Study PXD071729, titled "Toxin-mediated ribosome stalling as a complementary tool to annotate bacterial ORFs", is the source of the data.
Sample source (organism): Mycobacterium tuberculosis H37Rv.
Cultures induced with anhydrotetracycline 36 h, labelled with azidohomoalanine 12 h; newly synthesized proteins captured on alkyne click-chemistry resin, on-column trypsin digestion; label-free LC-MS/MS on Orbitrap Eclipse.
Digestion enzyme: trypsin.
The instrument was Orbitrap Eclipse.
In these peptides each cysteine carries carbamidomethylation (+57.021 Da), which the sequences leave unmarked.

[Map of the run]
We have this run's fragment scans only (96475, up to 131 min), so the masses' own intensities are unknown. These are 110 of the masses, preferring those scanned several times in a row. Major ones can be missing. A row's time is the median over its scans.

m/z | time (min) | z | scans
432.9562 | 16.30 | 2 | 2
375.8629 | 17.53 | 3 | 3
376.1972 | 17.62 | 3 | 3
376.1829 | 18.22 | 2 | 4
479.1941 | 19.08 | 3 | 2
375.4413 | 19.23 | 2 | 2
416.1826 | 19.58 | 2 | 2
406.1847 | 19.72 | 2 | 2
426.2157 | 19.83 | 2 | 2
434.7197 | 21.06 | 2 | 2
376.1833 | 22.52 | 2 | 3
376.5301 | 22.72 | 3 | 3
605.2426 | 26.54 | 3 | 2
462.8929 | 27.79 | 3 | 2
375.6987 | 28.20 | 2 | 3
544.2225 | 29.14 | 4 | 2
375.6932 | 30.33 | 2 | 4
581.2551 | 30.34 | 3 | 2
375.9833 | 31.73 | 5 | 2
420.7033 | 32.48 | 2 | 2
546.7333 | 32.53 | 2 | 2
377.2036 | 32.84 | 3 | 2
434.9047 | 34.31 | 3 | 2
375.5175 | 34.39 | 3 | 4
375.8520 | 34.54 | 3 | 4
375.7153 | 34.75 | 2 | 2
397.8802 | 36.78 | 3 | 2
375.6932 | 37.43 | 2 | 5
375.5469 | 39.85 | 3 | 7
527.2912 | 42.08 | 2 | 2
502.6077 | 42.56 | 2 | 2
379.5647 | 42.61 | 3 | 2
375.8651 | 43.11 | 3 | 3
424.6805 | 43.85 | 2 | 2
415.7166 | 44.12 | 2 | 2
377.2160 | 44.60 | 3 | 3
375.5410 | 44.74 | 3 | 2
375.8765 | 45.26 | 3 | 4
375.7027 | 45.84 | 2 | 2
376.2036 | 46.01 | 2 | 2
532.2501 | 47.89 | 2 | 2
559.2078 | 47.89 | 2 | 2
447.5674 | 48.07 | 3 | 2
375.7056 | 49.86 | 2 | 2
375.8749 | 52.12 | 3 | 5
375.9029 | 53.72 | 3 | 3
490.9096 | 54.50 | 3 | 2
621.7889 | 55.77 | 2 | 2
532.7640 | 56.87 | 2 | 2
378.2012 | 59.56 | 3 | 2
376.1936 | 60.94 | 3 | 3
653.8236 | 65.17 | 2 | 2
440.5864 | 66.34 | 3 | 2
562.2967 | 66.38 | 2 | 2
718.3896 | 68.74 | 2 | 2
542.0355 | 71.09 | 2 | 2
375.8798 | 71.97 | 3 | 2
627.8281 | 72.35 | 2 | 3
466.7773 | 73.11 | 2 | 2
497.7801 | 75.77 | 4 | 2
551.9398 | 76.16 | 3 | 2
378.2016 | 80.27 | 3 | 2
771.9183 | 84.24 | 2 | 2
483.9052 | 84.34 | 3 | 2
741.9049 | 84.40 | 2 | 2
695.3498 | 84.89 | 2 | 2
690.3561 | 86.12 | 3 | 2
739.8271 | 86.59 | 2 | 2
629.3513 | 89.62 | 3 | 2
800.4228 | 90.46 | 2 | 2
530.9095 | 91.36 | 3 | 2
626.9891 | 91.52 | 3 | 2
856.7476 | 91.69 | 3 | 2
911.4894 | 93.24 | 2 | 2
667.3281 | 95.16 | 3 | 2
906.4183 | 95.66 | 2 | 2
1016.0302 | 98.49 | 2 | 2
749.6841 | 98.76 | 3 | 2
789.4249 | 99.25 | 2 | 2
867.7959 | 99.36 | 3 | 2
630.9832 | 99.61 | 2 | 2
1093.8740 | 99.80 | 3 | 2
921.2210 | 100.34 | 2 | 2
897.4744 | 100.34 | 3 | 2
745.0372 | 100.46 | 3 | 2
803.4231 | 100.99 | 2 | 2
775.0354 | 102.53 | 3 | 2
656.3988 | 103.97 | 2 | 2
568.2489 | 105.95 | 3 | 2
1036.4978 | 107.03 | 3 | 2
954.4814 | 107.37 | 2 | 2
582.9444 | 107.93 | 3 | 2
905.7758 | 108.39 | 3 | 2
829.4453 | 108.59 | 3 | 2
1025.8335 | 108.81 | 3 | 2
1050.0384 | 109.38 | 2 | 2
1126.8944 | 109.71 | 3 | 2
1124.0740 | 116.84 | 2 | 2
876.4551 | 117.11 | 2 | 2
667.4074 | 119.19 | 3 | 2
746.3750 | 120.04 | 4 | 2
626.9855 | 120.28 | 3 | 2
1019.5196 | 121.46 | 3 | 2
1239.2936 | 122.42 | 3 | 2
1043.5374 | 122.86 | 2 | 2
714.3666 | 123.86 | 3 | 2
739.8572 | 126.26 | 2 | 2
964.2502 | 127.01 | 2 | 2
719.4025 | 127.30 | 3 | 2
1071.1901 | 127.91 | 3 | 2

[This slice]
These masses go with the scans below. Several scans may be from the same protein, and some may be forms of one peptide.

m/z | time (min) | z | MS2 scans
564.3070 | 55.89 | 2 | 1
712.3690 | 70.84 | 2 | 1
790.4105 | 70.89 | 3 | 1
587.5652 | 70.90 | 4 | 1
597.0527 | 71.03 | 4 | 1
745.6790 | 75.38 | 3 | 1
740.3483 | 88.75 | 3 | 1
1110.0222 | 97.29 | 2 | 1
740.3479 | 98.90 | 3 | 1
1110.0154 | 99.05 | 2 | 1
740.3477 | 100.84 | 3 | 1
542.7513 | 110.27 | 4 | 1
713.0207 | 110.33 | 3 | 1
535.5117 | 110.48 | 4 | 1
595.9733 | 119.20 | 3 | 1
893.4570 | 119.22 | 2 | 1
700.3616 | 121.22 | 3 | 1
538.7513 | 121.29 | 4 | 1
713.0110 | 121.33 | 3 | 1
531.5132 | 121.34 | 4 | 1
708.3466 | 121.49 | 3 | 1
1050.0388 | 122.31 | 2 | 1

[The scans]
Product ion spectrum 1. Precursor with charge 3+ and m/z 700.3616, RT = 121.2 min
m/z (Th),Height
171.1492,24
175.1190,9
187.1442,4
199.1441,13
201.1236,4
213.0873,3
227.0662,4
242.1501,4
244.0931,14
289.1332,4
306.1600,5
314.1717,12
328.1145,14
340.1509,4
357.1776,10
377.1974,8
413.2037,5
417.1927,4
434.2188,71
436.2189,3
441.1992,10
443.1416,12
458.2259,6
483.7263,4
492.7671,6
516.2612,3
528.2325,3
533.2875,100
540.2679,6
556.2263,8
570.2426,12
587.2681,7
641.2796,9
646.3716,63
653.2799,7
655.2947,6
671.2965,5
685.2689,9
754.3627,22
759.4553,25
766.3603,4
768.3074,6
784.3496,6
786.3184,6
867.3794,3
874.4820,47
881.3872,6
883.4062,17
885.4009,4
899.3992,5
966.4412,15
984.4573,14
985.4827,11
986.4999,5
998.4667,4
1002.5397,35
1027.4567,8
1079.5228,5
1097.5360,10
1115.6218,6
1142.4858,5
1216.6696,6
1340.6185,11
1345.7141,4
Matched peaks: 175.1190 [y1 +R], 306.1600 [y2 +M], 377.1974 [y3 +A], 434.2188 [y4 +G], 533.2875 [y5 +V], 646.3716 [y6 +I], 759.4553 [y7 +L], 874.4820 [y8 +D], 1002.5397 [y9 +Q], 1115.6218 [y10 +L], 1216.6696 [y11 +T], 1345.7141 [y12 +E], 199.1441 [b2 +VV], 314.1717 [b3 +D], 641.2796 [b6 +PDD], 754.3627 [b7 +I], 883.4062 [b8 +E], 984.4573 [b9 +T], 1097.5360 [b10 +L], 1340.6185 [b12 +QD], 289.1332 [y2-NH3], 417.1927 [y4-NH3], 516.2612 [y5-NH3], 492.7671 [y9-H2O^2], 966.4412 [b9-H2O], 1079.5228 [b10-H2O], 171.1492 [a2], 213.0873 [int(DP)], 242.1501 [int(LQ)], 244.0931 [int(QD)], 328.1145 [int(DPD)], 357.1776 [int(LQD)], 441.1992 [int(PDDI)], 443.1416 [int(DPDD)], 458.2259 [int(TLQD)], 570.2426 [int(PDDIE)]
Rank 1: VVDPDDIETLQDLIVGAMR
Estimated confidence: confident

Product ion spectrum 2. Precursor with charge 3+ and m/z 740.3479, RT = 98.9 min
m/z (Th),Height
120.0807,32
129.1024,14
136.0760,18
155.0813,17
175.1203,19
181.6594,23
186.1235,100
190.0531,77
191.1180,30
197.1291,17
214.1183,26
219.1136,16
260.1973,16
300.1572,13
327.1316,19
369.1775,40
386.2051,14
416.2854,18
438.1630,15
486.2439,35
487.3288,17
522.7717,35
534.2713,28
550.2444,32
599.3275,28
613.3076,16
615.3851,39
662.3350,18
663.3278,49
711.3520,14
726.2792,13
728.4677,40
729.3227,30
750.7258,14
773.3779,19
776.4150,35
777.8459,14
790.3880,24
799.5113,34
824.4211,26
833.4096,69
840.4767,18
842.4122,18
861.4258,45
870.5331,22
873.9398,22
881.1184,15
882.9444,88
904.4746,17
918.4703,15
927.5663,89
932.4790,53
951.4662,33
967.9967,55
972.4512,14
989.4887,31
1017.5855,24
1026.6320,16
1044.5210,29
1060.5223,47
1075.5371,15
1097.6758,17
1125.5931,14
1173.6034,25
Matched peaks: 534.2713 [y4], 662.3350 [y5 +Q], 790.3880 [y6 +Q], 861.4258 [y7 +A], 989.4887 [y8 +Q], 1060.5223 [y9 +A], 1173.6034 [y10 +L], 951.4662 [y18^2], 190.0531 [b1 +[Acetyl]-M[Oxidation]], 129.1024 [y1-H2O], 386.2051 [y3-NH3], 972.4512 [y8-NH3]
Rank 1: [Acetyl]-M[Oxidation]QPGGDMSALLAQAQQMQQK
Estimated confidence: probable

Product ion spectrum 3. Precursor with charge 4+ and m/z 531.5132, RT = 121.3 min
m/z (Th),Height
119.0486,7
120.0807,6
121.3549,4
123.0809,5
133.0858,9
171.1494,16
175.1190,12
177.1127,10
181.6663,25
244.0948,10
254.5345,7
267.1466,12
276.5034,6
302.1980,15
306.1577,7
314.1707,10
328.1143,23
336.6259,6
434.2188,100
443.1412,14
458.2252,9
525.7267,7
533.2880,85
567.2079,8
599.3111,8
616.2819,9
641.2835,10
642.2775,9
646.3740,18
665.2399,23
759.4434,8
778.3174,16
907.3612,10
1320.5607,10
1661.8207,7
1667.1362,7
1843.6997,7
Relative to scan 1, this peptide measures about 23.96 Da heavier. Recurring here: scan 1's b3, y1, y2, y4, y5, y6 and y7. Shifted by that mass: that scan's b6 to 665.2399, b7 to 778.3174, b8 to 907.3612.
Matched peaks: 175.1190 [y1 +R], 306.1577 [y2 +M], 434.2188 [y4 +GA], 533.2880 [y5 +V], 267.1466 [y5^2], 646.3740 [y6 +I], 759.4434 [y7 +L], 314.1707 [b3 +VVD], 665.2399 [b6 +PD[Cation:Al]D], 778.3174 [b7 +I], 907.3612 [b8 +E], 171.1494 [a2], 244.0948 [int(QD)], 458.2252 [int(TLQD)]
Rank 1: VVDPDDIETLQDLIVGAMR with an aluminium ion in place of three protons (+23.958 Da) (unlocalised)
Estimated confidence: probable

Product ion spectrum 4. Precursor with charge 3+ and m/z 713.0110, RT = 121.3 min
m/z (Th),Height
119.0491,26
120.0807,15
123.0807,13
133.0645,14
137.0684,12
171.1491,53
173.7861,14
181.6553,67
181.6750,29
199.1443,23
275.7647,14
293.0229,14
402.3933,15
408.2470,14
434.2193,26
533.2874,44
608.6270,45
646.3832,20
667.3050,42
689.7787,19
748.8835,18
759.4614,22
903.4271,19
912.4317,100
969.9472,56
Matched peaks: 434.2193 [y4], 533.2874 [y5 +V], 646.3832 [y6 +I], 759.4614 [y7 +L], 912.4317 [y8 +D[Cation:Ca]], 748.8835 [y13^2], 608.6270 [y16^3 +PDD], 969.9472 [y17^2 +D], 199.1443 [b2 +VV], 903.4271 [y16-H2O^2], 171.1491 [a2]
Rank 1: VVDPDDIETLQDLIVGAMR + a calcium ion in place of two protons (+37.947 Da) (site open)
Estimated confidence: possible

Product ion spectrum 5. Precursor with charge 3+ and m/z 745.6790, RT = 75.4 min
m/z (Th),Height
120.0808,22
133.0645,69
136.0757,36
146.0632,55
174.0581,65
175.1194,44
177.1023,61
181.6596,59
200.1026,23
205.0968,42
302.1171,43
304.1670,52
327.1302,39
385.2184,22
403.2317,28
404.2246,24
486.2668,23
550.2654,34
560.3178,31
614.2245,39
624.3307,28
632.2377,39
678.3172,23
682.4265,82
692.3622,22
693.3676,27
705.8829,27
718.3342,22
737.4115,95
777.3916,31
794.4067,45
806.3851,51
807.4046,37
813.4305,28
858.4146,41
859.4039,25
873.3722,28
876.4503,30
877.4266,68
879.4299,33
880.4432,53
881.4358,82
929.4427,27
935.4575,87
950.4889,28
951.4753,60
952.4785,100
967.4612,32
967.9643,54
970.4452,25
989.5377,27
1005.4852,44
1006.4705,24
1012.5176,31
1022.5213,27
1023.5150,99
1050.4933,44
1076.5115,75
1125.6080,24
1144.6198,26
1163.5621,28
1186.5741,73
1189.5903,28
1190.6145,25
Against scan 2, this peptide measures about 15.99 Da heavier. Shifted by that mass: that scan's y4 to 550.2654, y5 to 678.3172, y6 to 806.3851, y7 to 877.4266, y8 to 1005.4852.
Matched peaks: 403.2317 [y3 +QQK], 550.2654 [y4 +M[Oxidation]], 678.3172 [y5 +Q], 806.3851 [y6 +Q], 877.4266 [y7 +A], 1005.4852 [y8 +Q], 1076.5115 [y9 +A], 1189.5903 [y10 +L], 967.4612 [y18^2], 174.0581 [b1 +[Acetyl]-M], 302.1171 [b2 +Q], 385.2184 [y3-H2O], 486.2668 [y4-CH4SO], 1012.5176 [y9-CH4SO], 1125.6080 [y10-CH4SO], 935.4575 [y18-CH4SO^2], 146.0632 [a1], 327.1302 [int(PGGD)], 967.9643 [y18^2+i]
Rank 1: [Acetyl]-MQPGGDM[Oxidation]SALLAQAQQM[Oxidation]QQK
Estimated confidence: confident
Likely also present: GFVYAASTMGVTGAR (2+, m/z 744.37): 175.1194 [y1], 205.0968 [b2], 304.1670 [b3], 404.2246 [y4], 560.3178 [y6], 879.4299 [y9]

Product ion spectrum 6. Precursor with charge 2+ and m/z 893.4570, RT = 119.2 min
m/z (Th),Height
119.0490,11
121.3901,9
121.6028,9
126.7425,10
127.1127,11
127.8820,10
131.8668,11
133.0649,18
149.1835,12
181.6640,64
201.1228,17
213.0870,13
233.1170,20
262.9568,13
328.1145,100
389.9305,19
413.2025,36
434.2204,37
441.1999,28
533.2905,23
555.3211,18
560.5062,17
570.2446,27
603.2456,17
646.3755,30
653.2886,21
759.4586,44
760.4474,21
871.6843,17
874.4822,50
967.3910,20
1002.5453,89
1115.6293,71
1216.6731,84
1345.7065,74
Against scan 1, the neutral mass is about 313.16 Da lighter. Shared peaks include that scan's y5, y6, y7, y8, y9, y10, y11 and y12. Shifted by that mass: that scan's b6 to 328.1145 (b3 here), b7 to 441.1999 (b4 here), b8 to 570.2446 (b5 here).
Matched peaks: 434.2204 [y4], 533.2905 [y5 +V], 646.3755 [y6 +I], 759.4586 [y7 +L], 874.4822 [y8 +D], 1002.5453 [y9 +Q], 1115.6293 [y10 +L], 1216.6731 [y11 +T], 1345.7065 [y12 +E], 213.0870 [b2 +PD], 328.1145 [b3 +D], 441.1999 [b4 +I], 570.2446 [b5 +E], 653.2886 [b6-H2O], 413.2025 [a4]
Rank 1: PDDIETLQDLIVGAMR
Estimated confidence: confident

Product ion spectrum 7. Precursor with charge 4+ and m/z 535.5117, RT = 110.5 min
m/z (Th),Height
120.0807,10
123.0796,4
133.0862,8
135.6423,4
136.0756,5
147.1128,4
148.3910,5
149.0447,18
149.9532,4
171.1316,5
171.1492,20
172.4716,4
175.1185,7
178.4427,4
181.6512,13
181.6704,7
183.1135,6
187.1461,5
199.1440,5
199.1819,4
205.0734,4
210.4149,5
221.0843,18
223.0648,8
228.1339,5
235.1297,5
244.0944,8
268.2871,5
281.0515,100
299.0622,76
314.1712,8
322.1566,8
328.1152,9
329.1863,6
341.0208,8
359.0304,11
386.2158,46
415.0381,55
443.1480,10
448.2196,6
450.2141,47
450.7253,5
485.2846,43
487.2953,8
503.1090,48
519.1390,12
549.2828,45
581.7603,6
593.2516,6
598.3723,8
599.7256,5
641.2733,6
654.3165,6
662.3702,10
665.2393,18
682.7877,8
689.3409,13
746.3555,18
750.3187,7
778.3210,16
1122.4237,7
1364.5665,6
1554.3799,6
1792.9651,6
Against scan 3, the neutral mass is about 15.99 Da heavier. Shared peaks include scan 3's b3, b6, b7 and y1. Shifted by that mass: scan 3's y2 to 322.1566, y4 to 450.2141, y5 to 549.2828, y6 to 662.3702.
Matched peaks: 175.1185 [y1 +R], 322.1566 [y2 +M[Oxidation]], 450.2141 [y4 +GA], 549.2828 [y5 +V], 662.3702 [y6 +I], 199.1440 [b2 +VV], 314.1712 [b3 +D], 665.2393 [b6 +PD[Cation:Al]D], 778.3210 [b7 +I], 1364.5665 [b12], 386.2158 [y4-CH4SO], 485.2846 [y5-CH4SO], 598.3723 [y6-CH4SO], 171.1492 [a2], 228.1339 [int(VGA)]
Rank 1: VVDPDDIETLQDLIVGAM[Oxidation]R plus an aluminium ion in place of three protons (+23.958 Da), site not determined
Estimated confidence: probable

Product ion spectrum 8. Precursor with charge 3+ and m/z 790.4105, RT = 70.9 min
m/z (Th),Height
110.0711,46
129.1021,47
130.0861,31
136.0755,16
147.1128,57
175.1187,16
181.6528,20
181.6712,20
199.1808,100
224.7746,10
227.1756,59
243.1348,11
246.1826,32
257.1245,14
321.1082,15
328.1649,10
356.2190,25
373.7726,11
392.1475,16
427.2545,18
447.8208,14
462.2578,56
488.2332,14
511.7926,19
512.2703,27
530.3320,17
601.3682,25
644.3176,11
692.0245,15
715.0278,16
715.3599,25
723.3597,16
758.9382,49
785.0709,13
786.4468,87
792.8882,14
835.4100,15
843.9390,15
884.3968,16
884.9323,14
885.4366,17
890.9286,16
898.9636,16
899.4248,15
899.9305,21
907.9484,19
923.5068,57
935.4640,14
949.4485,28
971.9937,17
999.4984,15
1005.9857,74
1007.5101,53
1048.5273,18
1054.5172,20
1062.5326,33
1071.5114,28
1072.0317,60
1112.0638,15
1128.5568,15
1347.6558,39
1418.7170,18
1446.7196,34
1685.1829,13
Matched peaks: 147.1128 [y1 +K], 246.1826 [y2 +V], 530.3320 [y6], 601.3682 [y7 +A], 786.4468 [y9 +GQ], 923.5068 [y10 +H], 462.2578 [y10^2], 511.7926 [y11^2 +V], 723.3597 [y15^2], 843.9390 [y17^2 +QL], 971.9937 [y19^2 +QQ], 1007.5101 [y20^2 +A], 1072.0317 [y21^2 +E], 715.0278 [y21^3], 227.1756 [b2 +LL], 356.2190 [b3 +E], 427.2545 [b4 +A], 1347.6558 [b12], 1446.7196 [b13 +V], 884.9323 [b16^2 +HGQ], 1005.9857 [b20^2], 1062.5326 [b21^2 +L], 1112.0638 [b22^2 +V], 129.1021 [y1-H2O], 130.0861 [y1-NH3], 835.4100 [y17-NH3^2], 898.9636 [y18-H2O^2], 199.1808 [a2], 243.1348 [int(LE)], 257.1245 [int(QQ)], 328.1649 [int(AQQ)], 110.0711 [immonium H], 715.3599 [y21^3+i], 885.4366 [b16^2+i]
Rank 1: LLEAQQQLANSEVHGQAGGGLVK with a sodium ion in place of a proton (+21.982 Da) (unlocalised)
Estimated confidence: probable

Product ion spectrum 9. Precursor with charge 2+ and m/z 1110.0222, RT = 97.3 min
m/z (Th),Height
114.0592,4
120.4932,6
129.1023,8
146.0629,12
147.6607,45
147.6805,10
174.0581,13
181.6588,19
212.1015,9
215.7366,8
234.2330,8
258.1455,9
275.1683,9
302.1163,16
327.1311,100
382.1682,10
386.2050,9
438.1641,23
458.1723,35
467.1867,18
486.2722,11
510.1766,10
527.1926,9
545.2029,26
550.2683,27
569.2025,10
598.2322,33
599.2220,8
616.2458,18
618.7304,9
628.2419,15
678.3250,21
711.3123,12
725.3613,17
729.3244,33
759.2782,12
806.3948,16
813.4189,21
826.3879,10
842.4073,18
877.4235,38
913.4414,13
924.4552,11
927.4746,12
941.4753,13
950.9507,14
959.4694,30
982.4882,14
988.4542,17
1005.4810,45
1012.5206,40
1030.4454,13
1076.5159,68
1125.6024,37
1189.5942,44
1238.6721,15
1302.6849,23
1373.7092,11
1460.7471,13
Compared with scan 5, the neutral mass is about 15.99 Da lighter. Shared peaks include that scan's b2, y4, y5, y6, y7, y8, y9 and y10. Moved by the same mass, divided by the ion's charge: that scan's y18^2 to 959.4694.
Matched peaks: 275.1683 [y2 +QK], 550.2683 [y4 +M[Oxidation]Q], 678.3250 [y5 +Q], 806.3948 [y6 +Q], 877.4235 [y7 +A], 1005.4810 [y8 +Q], 1076.5159 [y9 +A], 1189.5942 [y10 +L], 1302.6849 [y11 +L], 1373.7092 [y12 +A], 1460.7471 [y13 +S], 959.4694 [y18^2], 174.0581 [b1 +[Acetyl]-M], 302.1163 [b2 +Q], 628.2419 [b6], 759.2782 [b7 +M], 1030.4454 [b10 +SAL], 129.1023 [y1-H2O], 258.1455 [y2-NH3], 386.2050 [y3-NH3], 813.4189 [y7-CH4SO], 941.4753 [y8-CH4SO], 988.4542 [y8-NH3], 1012.5206 [y9-CH4SO], 1125.6024 [y10-CH4SO], 950.9507 [y18-NH3^2], 146.0629 [a1], 212.1015 [int(PGG)], 327.1311 [int(PGGD)], 458.1723 [int(PGGDM)], 545.2029 [int(PGGDMS)]
Rank 1: [Acetyl]-MQPGGDMSALLAQAQQM[Oxidation]QQK
Estimated confidence: confident

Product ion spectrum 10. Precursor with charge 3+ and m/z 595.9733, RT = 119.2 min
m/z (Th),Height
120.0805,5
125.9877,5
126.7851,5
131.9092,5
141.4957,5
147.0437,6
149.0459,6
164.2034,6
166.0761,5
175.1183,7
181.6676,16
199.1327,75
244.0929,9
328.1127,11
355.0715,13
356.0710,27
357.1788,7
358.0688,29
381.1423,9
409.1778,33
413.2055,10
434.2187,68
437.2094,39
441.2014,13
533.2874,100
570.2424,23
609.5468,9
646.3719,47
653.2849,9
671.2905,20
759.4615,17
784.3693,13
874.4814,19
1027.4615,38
Same neutral mass as scan 6, in a different charge state and at about the same time. Recurring here: that scan's b3, b4, b5, y4, y5, y6, y7 and y8.
Matched peaks: 175.1183 [y1 +R], 434.2187 [y4 +GAM], 533.2874 [y5 +V], 646.3719 [y6 +I], 759.4615 [y7 +L], 874.4814 [y8 +D], 328.1127 [b3 +PDD], 441.2014 [b4 +I], 570.2424 [b5 +E], 671.2905 [b6 +T], 784.3693 [b7 +L], 1027.4615 [b9 +QD], 653.2849 [b6-H2O], 413.2055 [a4], 244.0929 [int(QD)], 357.1788 [int(LQD)]
Rank 1: PDDIETLQDLIVGAMR
Estimated confidence: confident

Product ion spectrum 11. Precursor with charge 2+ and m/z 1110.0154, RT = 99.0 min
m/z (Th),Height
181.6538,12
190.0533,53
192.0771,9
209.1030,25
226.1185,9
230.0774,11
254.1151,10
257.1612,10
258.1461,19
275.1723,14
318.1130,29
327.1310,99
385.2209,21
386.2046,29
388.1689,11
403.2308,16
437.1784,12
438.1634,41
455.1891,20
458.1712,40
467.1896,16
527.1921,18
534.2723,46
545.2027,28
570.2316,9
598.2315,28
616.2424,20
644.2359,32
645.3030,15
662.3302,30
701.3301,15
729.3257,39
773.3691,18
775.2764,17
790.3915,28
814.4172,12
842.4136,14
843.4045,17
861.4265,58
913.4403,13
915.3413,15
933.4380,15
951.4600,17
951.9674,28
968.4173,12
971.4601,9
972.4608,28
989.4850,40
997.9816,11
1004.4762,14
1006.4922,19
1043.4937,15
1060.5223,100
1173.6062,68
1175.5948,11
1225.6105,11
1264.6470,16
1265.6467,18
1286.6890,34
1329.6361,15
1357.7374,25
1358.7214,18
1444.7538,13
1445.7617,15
The same neutral mass as scan 2, in a different charge state and at about the same time. Recurring here: that scan's y4, y5, y6, y7, y8, y9, y10 and y18^2.
Matched peaks: 275.1723 [y2 +QK], 403.2308 [y3 +Q], 534.2723 [y4 +M], 662.3302 [y5 +Q], 790.3915 [y6 +Q], 861.4265 [y7 +A], 989.4850 [y8 +Q], 1060.5223 [y9 +A], 1173.6062 [y10 +L], 1286.6890 [y11 +L], 1357.7374 [y12 +A], 1444.7538 [y13 +S], 951.4600 [y18^2], 190.0533 [b1 +[Acetyl]-M[Oxidation]], 318.1130 [b2 +Q], 644.2359 [b6], 775.2764 [b7 +M], 257.1612 [y2-H2O], 258.1461 [y2-NH3], 385.2209 [y3-H2O], 386.2046 [y3-NH3], 645.3030 [y5-NH3], 773.3691 [y6-NH3], 972.4608 [y8-NH3], 1043.4937 [y9-NH3], 1006.4922 [y19-H2O^2], 254.1151 [b2-CH4SO], 915.3413 [b9-H2O], 616.2424 [a6], 226.1185 [int(QP)], 230.0774 [int(GGD)], 327.1310 [int(PGGD)], 388.1689 [int(QQM)], 458.1712 [int(PGGDM)], 545.2027 [int(PGGDMS)], 951.9674 [y18^2+i], 1445.7617 [y13+i]
Rank 1: [Acetyl]-M[Oxidation]QPGGDMSALLAQAQQMQQK
Estimated confidence: confident

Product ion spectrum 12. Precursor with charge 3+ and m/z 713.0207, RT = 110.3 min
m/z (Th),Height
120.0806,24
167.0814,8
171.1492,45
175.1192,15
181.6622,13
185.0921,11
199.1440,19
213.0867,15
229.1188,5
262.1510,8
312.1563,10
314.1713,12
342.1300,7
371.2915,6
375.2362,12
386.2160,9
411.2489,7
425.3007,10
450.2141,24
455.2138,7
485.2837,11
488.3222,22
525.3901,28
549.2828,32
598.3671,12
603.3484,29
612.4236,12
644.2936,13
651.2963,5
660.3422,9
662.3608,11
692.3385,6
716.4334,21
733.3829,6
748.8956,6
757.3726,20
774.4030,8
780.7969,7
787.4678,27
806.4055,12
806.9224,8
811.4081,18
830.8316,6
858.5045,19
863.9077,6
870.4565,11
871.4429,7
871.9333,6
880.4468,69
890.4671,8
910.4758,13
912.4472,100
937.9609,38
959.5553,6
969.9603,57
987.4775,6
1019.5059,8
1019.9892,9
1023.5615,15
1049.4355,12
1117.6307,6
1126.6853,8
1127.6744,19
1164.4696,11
Relative to scan 7, this peptide measures about 1.98 Da lighter. The peaks in common include that scan's b2, b3, y1, y4, y5 and y6.
Matched peaks: 175.1192 [y1 +R], 450.2141 [y4 +GAM[Oxidation]], 549.2828 [y5 +V], 662.3608 [y6 +I], 748.8956 [y13^2], 806.4055 [y14^2 +D], 969.9603 [y17^2 +DPD], 199.1440 [b2 +VV], 314.1713 [b3 +D], 386.2160 [y4-CH4SO], 485.2837 [y5-CH4SO], 598.3671 [y6-CH4SO], 774.4030 [y14-CH4SO^2], 937.9609 [y17-CH4SO^2], 171.1492 [a2], 312.1563 [int(VDP)]
Rank 1: VVDPDDIETLQDLIVGAM[Oxidation]R with a sodium ion in place of a proton (+21.982 Da); the site is not settled
Estimated confidence: probable

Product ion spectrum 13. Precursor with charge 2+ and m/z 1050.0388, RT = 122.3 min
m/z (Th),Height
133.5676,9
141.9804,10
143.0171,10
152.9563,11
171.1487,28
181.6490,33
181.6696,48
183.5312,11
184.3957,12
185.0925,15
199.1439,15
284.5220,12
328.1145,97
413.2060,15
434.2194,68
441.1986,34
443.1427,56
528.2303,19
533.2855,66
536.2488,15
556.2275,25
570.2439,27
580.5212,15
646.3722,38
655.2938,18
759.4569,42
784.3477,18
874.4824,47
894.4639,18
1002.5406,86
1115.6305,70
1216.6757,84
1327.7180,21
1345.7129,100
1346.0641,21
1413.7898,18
Same neutral mass as scan 1, at another charge. Recurring here: that scan's y5, y6, y7, y8, y9, y10, y11 and y12.
Matched peaks: 434.2194 [y4], 533.2855 [y5 +V], 646.3722 [y6 +I], 759.4569 [y7 +L], 874.4824 [y8 +D], 1002.5406 [y9 +Q], 1115.6305 [y10 +L], 1216.6757 [y11 +T], 1345.7129 [y12 +E], 199.1439 [b2 +VV], 1327.7180 [y12-H2O], 171.1487 [a2], 328.1145 [int(DPD)], 441.1986 [int(PDDI)], 443.1427 [int(DPDD)], 570.2439 [int(PDDIE)]
Rank 1: VVDPDDIETLQDLIVGAMR
Estimated confidence: confident

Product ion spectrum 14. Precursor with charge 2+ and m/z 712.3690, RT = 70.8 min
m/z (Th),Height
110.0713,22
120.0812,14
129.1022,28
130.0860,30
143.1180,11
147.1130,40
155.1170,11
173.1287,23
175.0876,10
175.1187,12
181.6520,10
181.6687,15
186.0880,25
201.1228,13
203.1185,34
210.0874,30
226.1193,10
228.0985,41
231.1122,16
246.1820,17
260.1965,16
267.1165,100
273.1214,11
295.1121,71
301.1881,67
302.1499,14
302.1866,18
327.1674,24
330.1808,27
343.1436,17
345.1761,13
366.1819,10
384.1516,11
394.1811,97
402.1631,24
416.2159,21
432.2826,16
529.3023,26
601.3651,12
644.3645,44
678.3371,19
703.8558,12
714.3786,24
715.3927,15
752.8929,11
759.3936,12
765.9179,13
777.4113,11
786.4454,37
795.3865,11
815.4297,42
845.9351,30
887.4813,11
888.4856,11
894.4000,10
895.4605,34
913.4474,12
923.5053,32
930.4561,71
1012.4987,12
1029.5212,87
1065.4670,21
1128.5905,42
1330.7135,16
Compared with scan 8, this peptide measures about 945.49 Da lighter. The peaks in common include that scan's y1, y2, y7, y9 and y10. Shifted by that mass: that scan's b12 to 402.1631 (b4 here).
Matched peaks: 147.1130 [y1 +K], 246.1820 [y2 +V], 601.3651 [y7], 301.1881 [y7^2], 786.4454 [y9 +GQ], 923.5053 [y10 +H], 186.0880 [b2 +AN], 273.1214 [b3 +S], 402.1631 [b4 +E], 894.4000 [b9], 1065.4670 [b12 +GGG], 129.1022 [y1-H2O], 130.0860 [y1-NH3], 384.1516 [b4-H2O], 703.8558 [p-NH3^2], 394.1811 [int(HGQA)], 110.0713 [immonium H]
Rank 1: ANSEVHGQAGGGLVK
Estimated confidence: confident

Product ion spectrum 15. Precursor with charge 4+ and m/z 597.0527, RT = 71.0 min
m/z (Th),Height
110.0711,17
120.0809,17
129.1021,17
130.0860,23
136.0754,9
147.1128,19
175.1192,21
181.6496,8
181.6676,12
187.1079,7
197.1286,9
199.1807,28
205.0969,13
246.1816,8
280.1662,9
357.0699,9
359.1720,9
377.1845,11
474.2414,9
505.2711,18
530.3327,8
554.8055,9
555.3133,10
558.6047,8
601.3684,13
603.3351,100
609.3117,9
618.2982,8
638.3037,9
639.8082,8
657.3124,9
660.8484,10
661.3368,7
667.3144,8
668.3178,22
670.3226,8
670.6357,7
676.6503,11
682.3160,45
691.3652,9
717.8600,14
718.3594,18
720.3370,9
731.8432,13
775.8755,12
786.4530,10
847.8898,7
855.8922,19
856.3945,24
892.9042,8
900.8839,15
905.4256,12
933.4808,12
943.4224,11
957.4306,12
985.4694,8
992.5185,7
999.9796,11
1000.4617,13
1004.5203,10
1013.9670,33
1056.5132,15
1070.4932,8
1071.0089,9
Matched peaks: 147.1128 [y1 +K], 246.1816 [y2 +V], 530.3327 [y6], 601.3684 [y7 +A], 786.4530 [y9 +GQ], 720.3370 [y21^3], 555.3133 [b5], 892.9042 [b16^2], 985.4694 [b19^2 +AGG], 1013.9670 [b20^2 +G], 1070.4932 [b21^2 +L], 129.1021 [y1-H2O], 130.0860 [y1-NH3], 1071.0089 [y21-H2O^2], 199.1807 [a2], 110.0711 [immonium H]
Rank 1: LLEAQQQLANSEVHGQAGGGLVK + a calcium ion in place of two protons (+37.947 Da) (site open)
Estimated confidence: possible

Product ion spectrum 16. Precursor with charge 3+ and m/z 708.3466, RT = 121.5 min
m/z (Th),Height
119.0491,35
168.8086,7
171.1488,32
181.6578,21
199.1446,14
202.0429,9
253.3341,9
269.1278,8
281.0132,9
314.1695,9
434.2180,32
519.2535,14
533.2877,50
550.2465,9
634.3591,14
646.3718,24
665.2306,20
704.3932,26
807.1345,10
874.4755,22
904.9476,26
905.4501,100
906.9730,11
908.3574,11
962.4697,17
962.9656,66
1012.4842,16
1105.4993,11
Matched peaks: 434.2180 [y4], 533.2877 [y5 +V], 646.3718 [y6 +I], 874.4755 [y8 +DL], 905.4501 [y16^2], 962.9656 [y17^2 +D], 1012.4842 [y18^2 +V], 199.1446 [b2 +VV], 314.1695 [b3 +D], 665.2306 [b6 +PD[Cation:Al]D], 171.1488 [a2]
Rank 1: VVDPDDIETLQDLIVGAMR and an aluminium ion in place of three protons (+23.958 Da), position not fixed by the fragments
Estimated confidence: possible

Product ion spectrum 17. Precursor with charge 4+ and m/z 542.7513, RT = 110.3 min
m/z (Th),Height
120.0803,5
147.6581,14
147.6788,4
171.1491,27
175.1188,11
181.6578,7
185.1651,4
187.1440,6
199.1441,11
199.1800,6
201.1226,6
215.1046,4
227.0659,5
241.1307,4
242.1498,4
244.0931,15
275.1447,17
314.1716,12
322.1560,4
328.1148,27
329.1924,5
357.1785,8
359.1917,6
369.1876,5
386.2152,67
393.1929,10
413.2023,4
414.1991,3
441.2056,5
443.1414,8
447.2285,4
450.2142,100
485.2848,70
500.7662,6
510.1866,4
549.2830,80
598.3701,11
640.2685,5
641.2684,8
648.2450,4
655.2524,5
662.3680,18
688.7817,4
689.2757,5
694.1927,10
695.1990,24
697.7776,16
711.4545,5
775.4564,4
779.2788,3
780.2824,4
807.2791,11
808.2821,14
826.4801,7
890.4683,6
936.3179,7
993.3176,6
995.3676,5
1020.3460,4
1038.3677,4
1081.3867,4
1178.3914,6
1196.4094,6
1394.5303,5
Relative to scan 7, the neutral mass is about 28.96 Da heavier. Shared peaks include that scan's b2, b3, y1, y2, y4, y5 and y6. Shifted by that mass: that scan's b6 to 694.1927, b7 to 807.2791.
Matched peaks: 175.1188 [y1 +R], 322.1560 [y2 +M[Oxidation]], 393.1929 [y3 +A], 450.2142 [y4 +G], 549.2830 [y5 +V], 275.1447 [y5^2], 662.3680 [y6 +I], 775.4564 [y7 +L], 890.4683 [y8 +D], 199.1441 [b2 +VV], 314.1716 [b3 +D], 694.1927 [b6 +PD[Cation:Fe]D], 807.2791 [b7 +I], 936.3179 [b8 +E], 329.1924 [y3-CH4SO], 386.2152 [y4-CH4SO], 485.2848 [y5-CH4SO], 598.3701 [y6-CH4SO], 711.4545 [y7-CH4SO], 826.4801 [y8-CH4SO], 500.7662 [y9-H2O^2], 171.1491 [a2], 779.2788 [a7], 215.1046 [int(VD)], 242.1498 [int(LQ)], 244.0931 [int(QD)], 357.1785 [int(LQD)]
Rank 1: VVDPDDIETLQDLIVGAM[Oxidation]R with an iron(III) ion in place of three protons (+52.911 Da); the site is not settled
Estimated confidence: probable

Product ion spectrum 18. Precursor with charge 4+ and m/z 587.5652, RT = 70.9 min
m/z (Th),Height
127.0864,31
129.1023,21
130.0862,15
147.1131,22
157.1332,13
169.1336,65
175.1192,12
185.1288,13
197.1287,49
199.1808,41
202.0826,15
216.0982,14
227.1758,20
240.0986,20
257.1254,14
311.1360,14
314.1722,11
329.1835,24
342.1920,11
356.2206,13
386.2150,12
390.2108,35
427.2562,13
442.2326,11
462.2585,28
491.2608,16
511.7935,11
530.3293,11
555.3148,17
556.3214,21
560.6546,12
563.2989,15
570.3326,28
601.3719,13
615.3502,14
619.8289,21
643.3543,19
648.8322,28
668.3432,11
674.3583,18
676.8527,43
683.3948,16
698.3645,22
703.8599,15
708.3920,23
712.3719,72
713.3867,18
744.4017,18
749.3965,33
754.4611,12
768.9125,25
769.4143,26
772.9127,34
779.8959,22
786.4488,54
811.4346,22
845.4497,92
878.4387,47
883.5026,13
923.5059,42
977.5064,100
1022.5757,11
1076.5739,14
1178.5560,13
Against scan 8, this peptide measures about 21.98 Da lighter. Shared peaks include that scan's b4, y1, y6, y7, y9, y10, y10^2 and y11^2. Moved by the same mass, divided by the ion's charge: scan 8's y15^2 to 712.3719.
Matched peaks: 147.1131 [y1 +K], 530.3293 [y6], 601.3719 [y7 +A], 786.4488 [y9 +GQ], 923.5059 [y10 +H], 462.2585 [y10^2], 1022.5757 [y11 +V], 511.7935 [y11^2], 619.8289 [y13^2 +SE], 676.8527 [y14^2 +N], 712.3719 [y15^2 +A], 768.9125 [y16^2 +L], 227.1758 [b2 +LL], 356.2206 [b3 +E], 427.2562 [b4 +A], 555.3148 [b5 +Q], 811.4346 [b7 +QQ], 129.1023 [y1-H2O], 130.0862 [y1-NH3], 769.4143 [y9-NH3], 668.3432 [y14-NH3^2], 703.8599 [y15-NH3^2], 199.1808 [a2], 257.1254 [int(GQA)], 314.1722 [int(LEA)], 442.2326 [int(LEAQ)]
Rank 1: LLEAQQQLANSEVHGQAGGGLVK
Estimated confidence: confident

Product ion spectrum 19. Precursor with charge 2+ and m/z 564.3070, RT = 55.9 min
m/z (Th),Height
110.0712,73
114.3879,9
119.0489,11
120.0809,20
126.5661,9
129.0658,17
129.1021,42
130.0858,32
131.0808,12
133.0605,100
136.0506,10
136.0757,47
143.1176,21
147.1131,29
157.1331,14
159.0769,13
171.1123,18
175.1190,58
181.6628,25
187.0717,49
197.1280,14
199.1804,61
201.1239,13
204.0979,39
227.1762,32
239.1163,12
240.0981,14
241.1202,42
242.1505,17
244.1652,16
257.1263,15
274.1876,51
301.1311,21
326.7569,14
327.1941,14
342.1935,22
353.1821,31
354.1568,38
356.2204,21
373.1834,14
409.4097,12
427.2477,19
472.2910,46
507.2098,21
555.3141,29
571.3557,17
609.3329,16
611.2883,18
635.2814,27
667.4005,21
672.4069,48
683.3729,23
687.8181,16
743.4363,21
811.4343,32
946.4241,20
Against scan 18, this peptide measures about 1219.63 Da lighter. Shared peaks include scan 18's b2, b3, b4, b5 and b7.
Matched peaks: 133.0605 [y1 +N], 204.0979 [y2 +A], 227.1762 [b2 +LL], 356.2204 [b3 +E], 427.2477 [b4 +A], 555.3141 [b5 +Q], 683.3729 [b6 +Q], 811.4343 [b7 +Q], 187.0717 [y2-NH3], 199.1804 [a2]
Rank 1: LLEAQQQLAN
Estimated confidence: confident

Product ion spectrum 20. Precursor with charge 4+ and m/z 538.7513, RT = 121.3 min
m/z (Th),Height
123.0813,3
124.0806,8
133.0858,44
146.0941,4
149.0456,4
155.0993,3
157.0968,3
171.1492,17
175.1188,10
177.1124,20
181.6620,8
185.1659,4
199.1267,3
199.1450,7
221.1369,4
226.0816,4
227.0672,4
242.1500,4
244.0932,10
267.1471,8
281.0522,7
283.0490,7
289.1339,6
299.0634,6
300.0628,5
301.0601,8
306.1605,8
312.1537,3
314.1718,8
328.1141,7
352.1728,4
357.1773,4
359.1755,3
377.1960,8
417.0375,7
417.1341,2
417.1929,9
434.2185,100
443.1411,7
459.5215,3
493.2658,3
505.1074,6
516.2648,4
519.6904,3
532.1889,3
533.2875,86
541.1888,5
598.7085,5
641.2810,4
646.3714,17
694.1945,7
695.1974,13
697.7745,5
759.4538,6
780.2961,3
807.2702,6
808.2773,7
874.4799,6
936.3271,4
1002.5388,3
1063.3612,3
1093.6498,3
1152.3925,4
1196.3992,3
Compared with scan 17, the neutral mass is about 16.00 Da lighter. The peaks in common include scan 17's b2, b3, b6, b7, b8 and y1. Moved by the same mass, divided by the ion's charge: that scan's y2 to 306.1605, y3 to 377.1960, y4 to 434.2185, y5 to 533.2875, y5^2 to 267.1471.
Matched peaks: 175.1188 [y1 +R], 306.1605 [y2 +M], 377.1960 [y3 +A], 434.2185 [y4 +G], 533.2875 [y5 +V], 267.1471 [y5^2], 646.3714 [y6 +I], 759.4538 [y7 +L], 874.4799 [y8 +D], 1002.5388 [y9 +Q], 199.1450 [b2 +VV], 314.1718 [b3 +D], 694.1945 [b6 +PD[Cation:Fe]D], 807.2702 [b7 +I], 936.3271 [b8 +E], 289.1339 [y2-NH3], 417.1929 [y4-NH3], 516.2648 [y5-NH3], 493.2658 [y9-NH3^2], 171.1492 [a2], 157.0968 [int(VG)], 242.1500 [int(LQ)], 244.0932 [int(QD)], 312.1537 [int(VDP)], 357.1773 [int(LQD)], 359.1755 [int(VGAM)]
Rank 1: VVDPDDIETLQDLIVGAMR plus an iron(III) ion in place of three protons (+52.911 Da), site not determined
Estimated confidence: probable

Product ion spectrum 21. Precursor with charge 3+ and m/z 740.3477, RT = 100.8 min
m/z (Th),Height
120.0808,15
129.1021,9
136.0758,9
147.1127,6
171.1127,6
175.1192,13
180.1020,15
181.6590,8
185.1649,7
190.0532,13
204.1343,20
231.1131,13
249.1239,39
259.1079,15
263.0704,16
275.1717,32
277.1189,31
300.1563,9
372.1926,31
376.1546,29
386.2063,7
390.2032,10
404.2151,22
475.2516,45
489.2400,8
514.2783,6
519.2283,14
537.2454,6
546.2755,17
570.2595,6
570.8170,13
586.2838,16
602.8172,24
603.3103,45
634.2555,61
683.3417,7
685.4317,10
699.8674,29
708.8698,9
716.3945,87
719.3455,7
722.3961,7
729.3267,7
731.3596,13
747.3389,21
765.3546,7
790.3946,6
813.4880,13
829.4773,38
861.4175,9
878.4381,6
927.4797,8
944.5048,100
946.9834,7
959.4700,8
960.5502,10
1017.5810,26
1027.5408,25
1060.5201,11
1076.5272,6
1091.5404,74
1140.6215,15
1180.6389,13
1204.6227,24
The same precursor as scan 2, but 2 min later. The peaks in common include that scan's b1, y6, y7 and y9.
Matched peaks: 147.1127 [y1 +K], 275.1717 [y2 +Q], 790.3946 [y6], 861.4175 [y7 +A], 1060.5201 [y9 +AQ], 190.0532 [b1 +[Acetyl]-M[Oxidation]], 129.1021 [y1-H2O], 386.2063 [y3-NH3]
Rank 1: [Acetyl]-M[Oxidation]QPGGDMSALLAQAQQMQQK
Estimated confidence: likely
Other candidates: [Acetyl]-MQPGGDM[Oxidation]SALLAQAQQMQQK (unlikely)
Likely also present: EFLM[Oxidation]DLLQAEAGK (2+, m/z 740.87): 204.1343 [y2], 277.1189 [b2], 390.2032 [b3], 404.2151 [y4], 475.2516 [y5], 603.3103 [y6], 716.3945 [y7], 829.4773 [y8], 878.4381 [b7], 944.5048 [y9], 1091.5404 [y10], 1204.6227 [y11]

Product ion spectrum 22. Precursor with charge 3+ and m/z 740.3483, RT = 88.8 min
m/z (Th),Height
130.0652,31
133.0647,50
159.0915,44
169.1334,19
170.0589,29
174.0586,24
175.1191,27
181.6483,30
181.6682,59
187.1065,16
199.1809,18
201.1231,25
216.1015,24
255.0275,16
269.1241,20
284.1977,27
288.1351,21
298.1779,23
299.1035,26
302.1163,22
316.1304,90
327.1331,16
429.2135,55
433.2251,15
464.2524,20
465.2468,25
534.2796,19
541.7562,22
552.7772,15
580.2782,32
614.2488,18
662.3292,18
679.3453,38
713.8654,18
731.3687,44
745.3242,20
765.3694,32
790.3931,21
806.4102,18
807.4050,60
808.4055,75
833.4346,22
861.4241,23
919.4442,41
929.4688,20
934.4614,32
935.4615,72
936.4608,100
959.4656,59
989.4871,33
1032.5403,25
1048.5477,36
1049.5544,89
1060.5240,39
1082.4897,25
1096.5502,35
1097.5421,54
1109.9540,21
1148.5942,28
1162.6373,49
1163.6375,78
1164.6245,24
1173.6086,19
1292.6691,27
Same precursor as scan 2, but 10 min earlier. A modification may sit on another residue here, which would move the fragments between the two sites. The peaks in common include scan 2's y4, y5, y6, y7, y8, y9 and y10.
Matched peaks: 534.2796 [y4], 662.3292 [y5 +Q], 790.3931 [y6 +Q], 861.4241 [y7 +A], 989.4871 [y8 +Q], 1060.5240 [y9 +A], 1173.6086 [y10 +L], 959.4656 [y18^2], 174.0586 [b1 +[Acetyl]-M], 302.1163 [b2 +Q]
Rank 1: [Acetyl]-MQPGGDM[Oxidation]SALLAQAQQMQQK
Estimated confidence: probable

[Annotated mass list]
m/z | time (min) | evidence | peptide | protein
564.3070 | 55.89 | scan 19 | LLEAQQQLAN | Rv3716c
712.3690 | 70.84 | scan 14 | ANSEVHGQAGGGLVK | Rv3716c
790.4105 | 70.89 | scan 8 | LLEAQQQLANSEVHGQAGGGLVK and a sodium ion in place of a proton (+21.982 Da), position not fixed by the fragments | Rv3716c
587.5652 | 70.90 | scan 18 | LLEAQQQLANSEVHGQAGGGLVK | Rv3716c
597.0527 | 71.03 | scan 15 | LLEAQQQLANSEVHGQAGGGLVK with a calcium ion in place of two protons (+37.947 Da) (unlocalised) (only a guess) | Rv3716c, if the peptide is right
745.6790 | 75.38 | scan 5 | [Acetyl]-MQPGGDM[Oxidation]SALLAQAQQM[Oxidation]QQK | Rv3716c
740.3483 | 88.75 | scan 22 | [Acetyl]-MQPGGDM[Oxidation]SALLAQAQQMQQK | Rv3716c
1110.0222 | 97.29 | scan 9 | [Acetyl]-MQPGGDMSALLAQAQQM[Oxidation]QQK | Rv3716c
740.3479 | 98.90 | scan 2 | [Acetyl]-M[Oxidation]QPGGDMSALLAQAQQMQQK | Rv3716c
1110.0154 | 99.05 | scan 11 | [Acetyl]-M[Oxidation]QPGGDMSALLAQAQQMQQK | Rv3716c
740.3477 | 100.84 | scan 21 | [Acetyl]-M[Oxidation]QPGGDMSALLAQAQQMQQK (site uncertain) | Rv3716c
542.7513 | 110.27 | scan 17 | VVDPDDIETLQDLIVGAM[Oxidation]R, carrying an iron(III) ion in place of three protons (+52.911 Da) at an undetermined site | Rv3716c
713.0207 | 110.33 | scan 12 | VVDPDDIETLQDLIVGAM[Oxidation]R with a sodium ion in place of a proton (+21.982 Da); the site is not settled | Rv3716c
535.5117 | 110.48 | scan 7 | VVDPDDIETLQDLIVGAM[Oxidation]R with an aluminium ion in place of three protons (+23.958 Da) (unlocalised) | Rv3716c
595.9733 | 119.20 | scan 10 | PDDIETLQDLIVGAMR | Rv3716c
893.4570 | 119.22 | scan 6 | PDDIETLQDLIVGAMR | Rv3716c
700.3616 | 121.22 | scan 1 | VVDPDDIETLQDLIVGAMR | Rv3716c
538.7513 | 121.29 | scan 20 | VVDPDDIETLQDLIVGAMR with an iron(III) ion in place of three protons (+52.911 Da) (unlocalised) | Rv3716c
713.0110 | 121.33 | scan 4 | VVDPDDIETLQDLIVGAMR and a calcium ion in place of two protons (+37.947 Da), position not fixed by the fragments (only a guess) | Rv3716c, if the peptide is right
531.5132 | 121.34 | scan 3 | VVDPDDIETLQDLIVGAMR and an aluminium ion in place of three protons (+23.958 Da), position not fixed by the fragments | Rv3716c
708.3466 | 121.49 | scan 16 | VVDPDDIETLQDLIVGAMR, carrying an aluminium ion in place of three protons (+23.958 Da) at an undetermined site (only a guess) | Rv3716c, if the peptide is right
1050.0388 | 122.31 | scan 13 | VVDPDDIETLQDLIVGAMR | Rv3716c

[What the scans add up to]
- Scans 1, 2, 3, 5, 6, 7, 8, 9, 10, 11, 12, 13, 14, 17, 18, 19, 20, 21 and 22: 6 peptides of Nucleoid-associated protein Rv3716c (Rv3716c, P9WNR9). These scans cover residues 1-43 and 61-79 of its 133 residues. Scans 4, 15 and 16 may belong here too.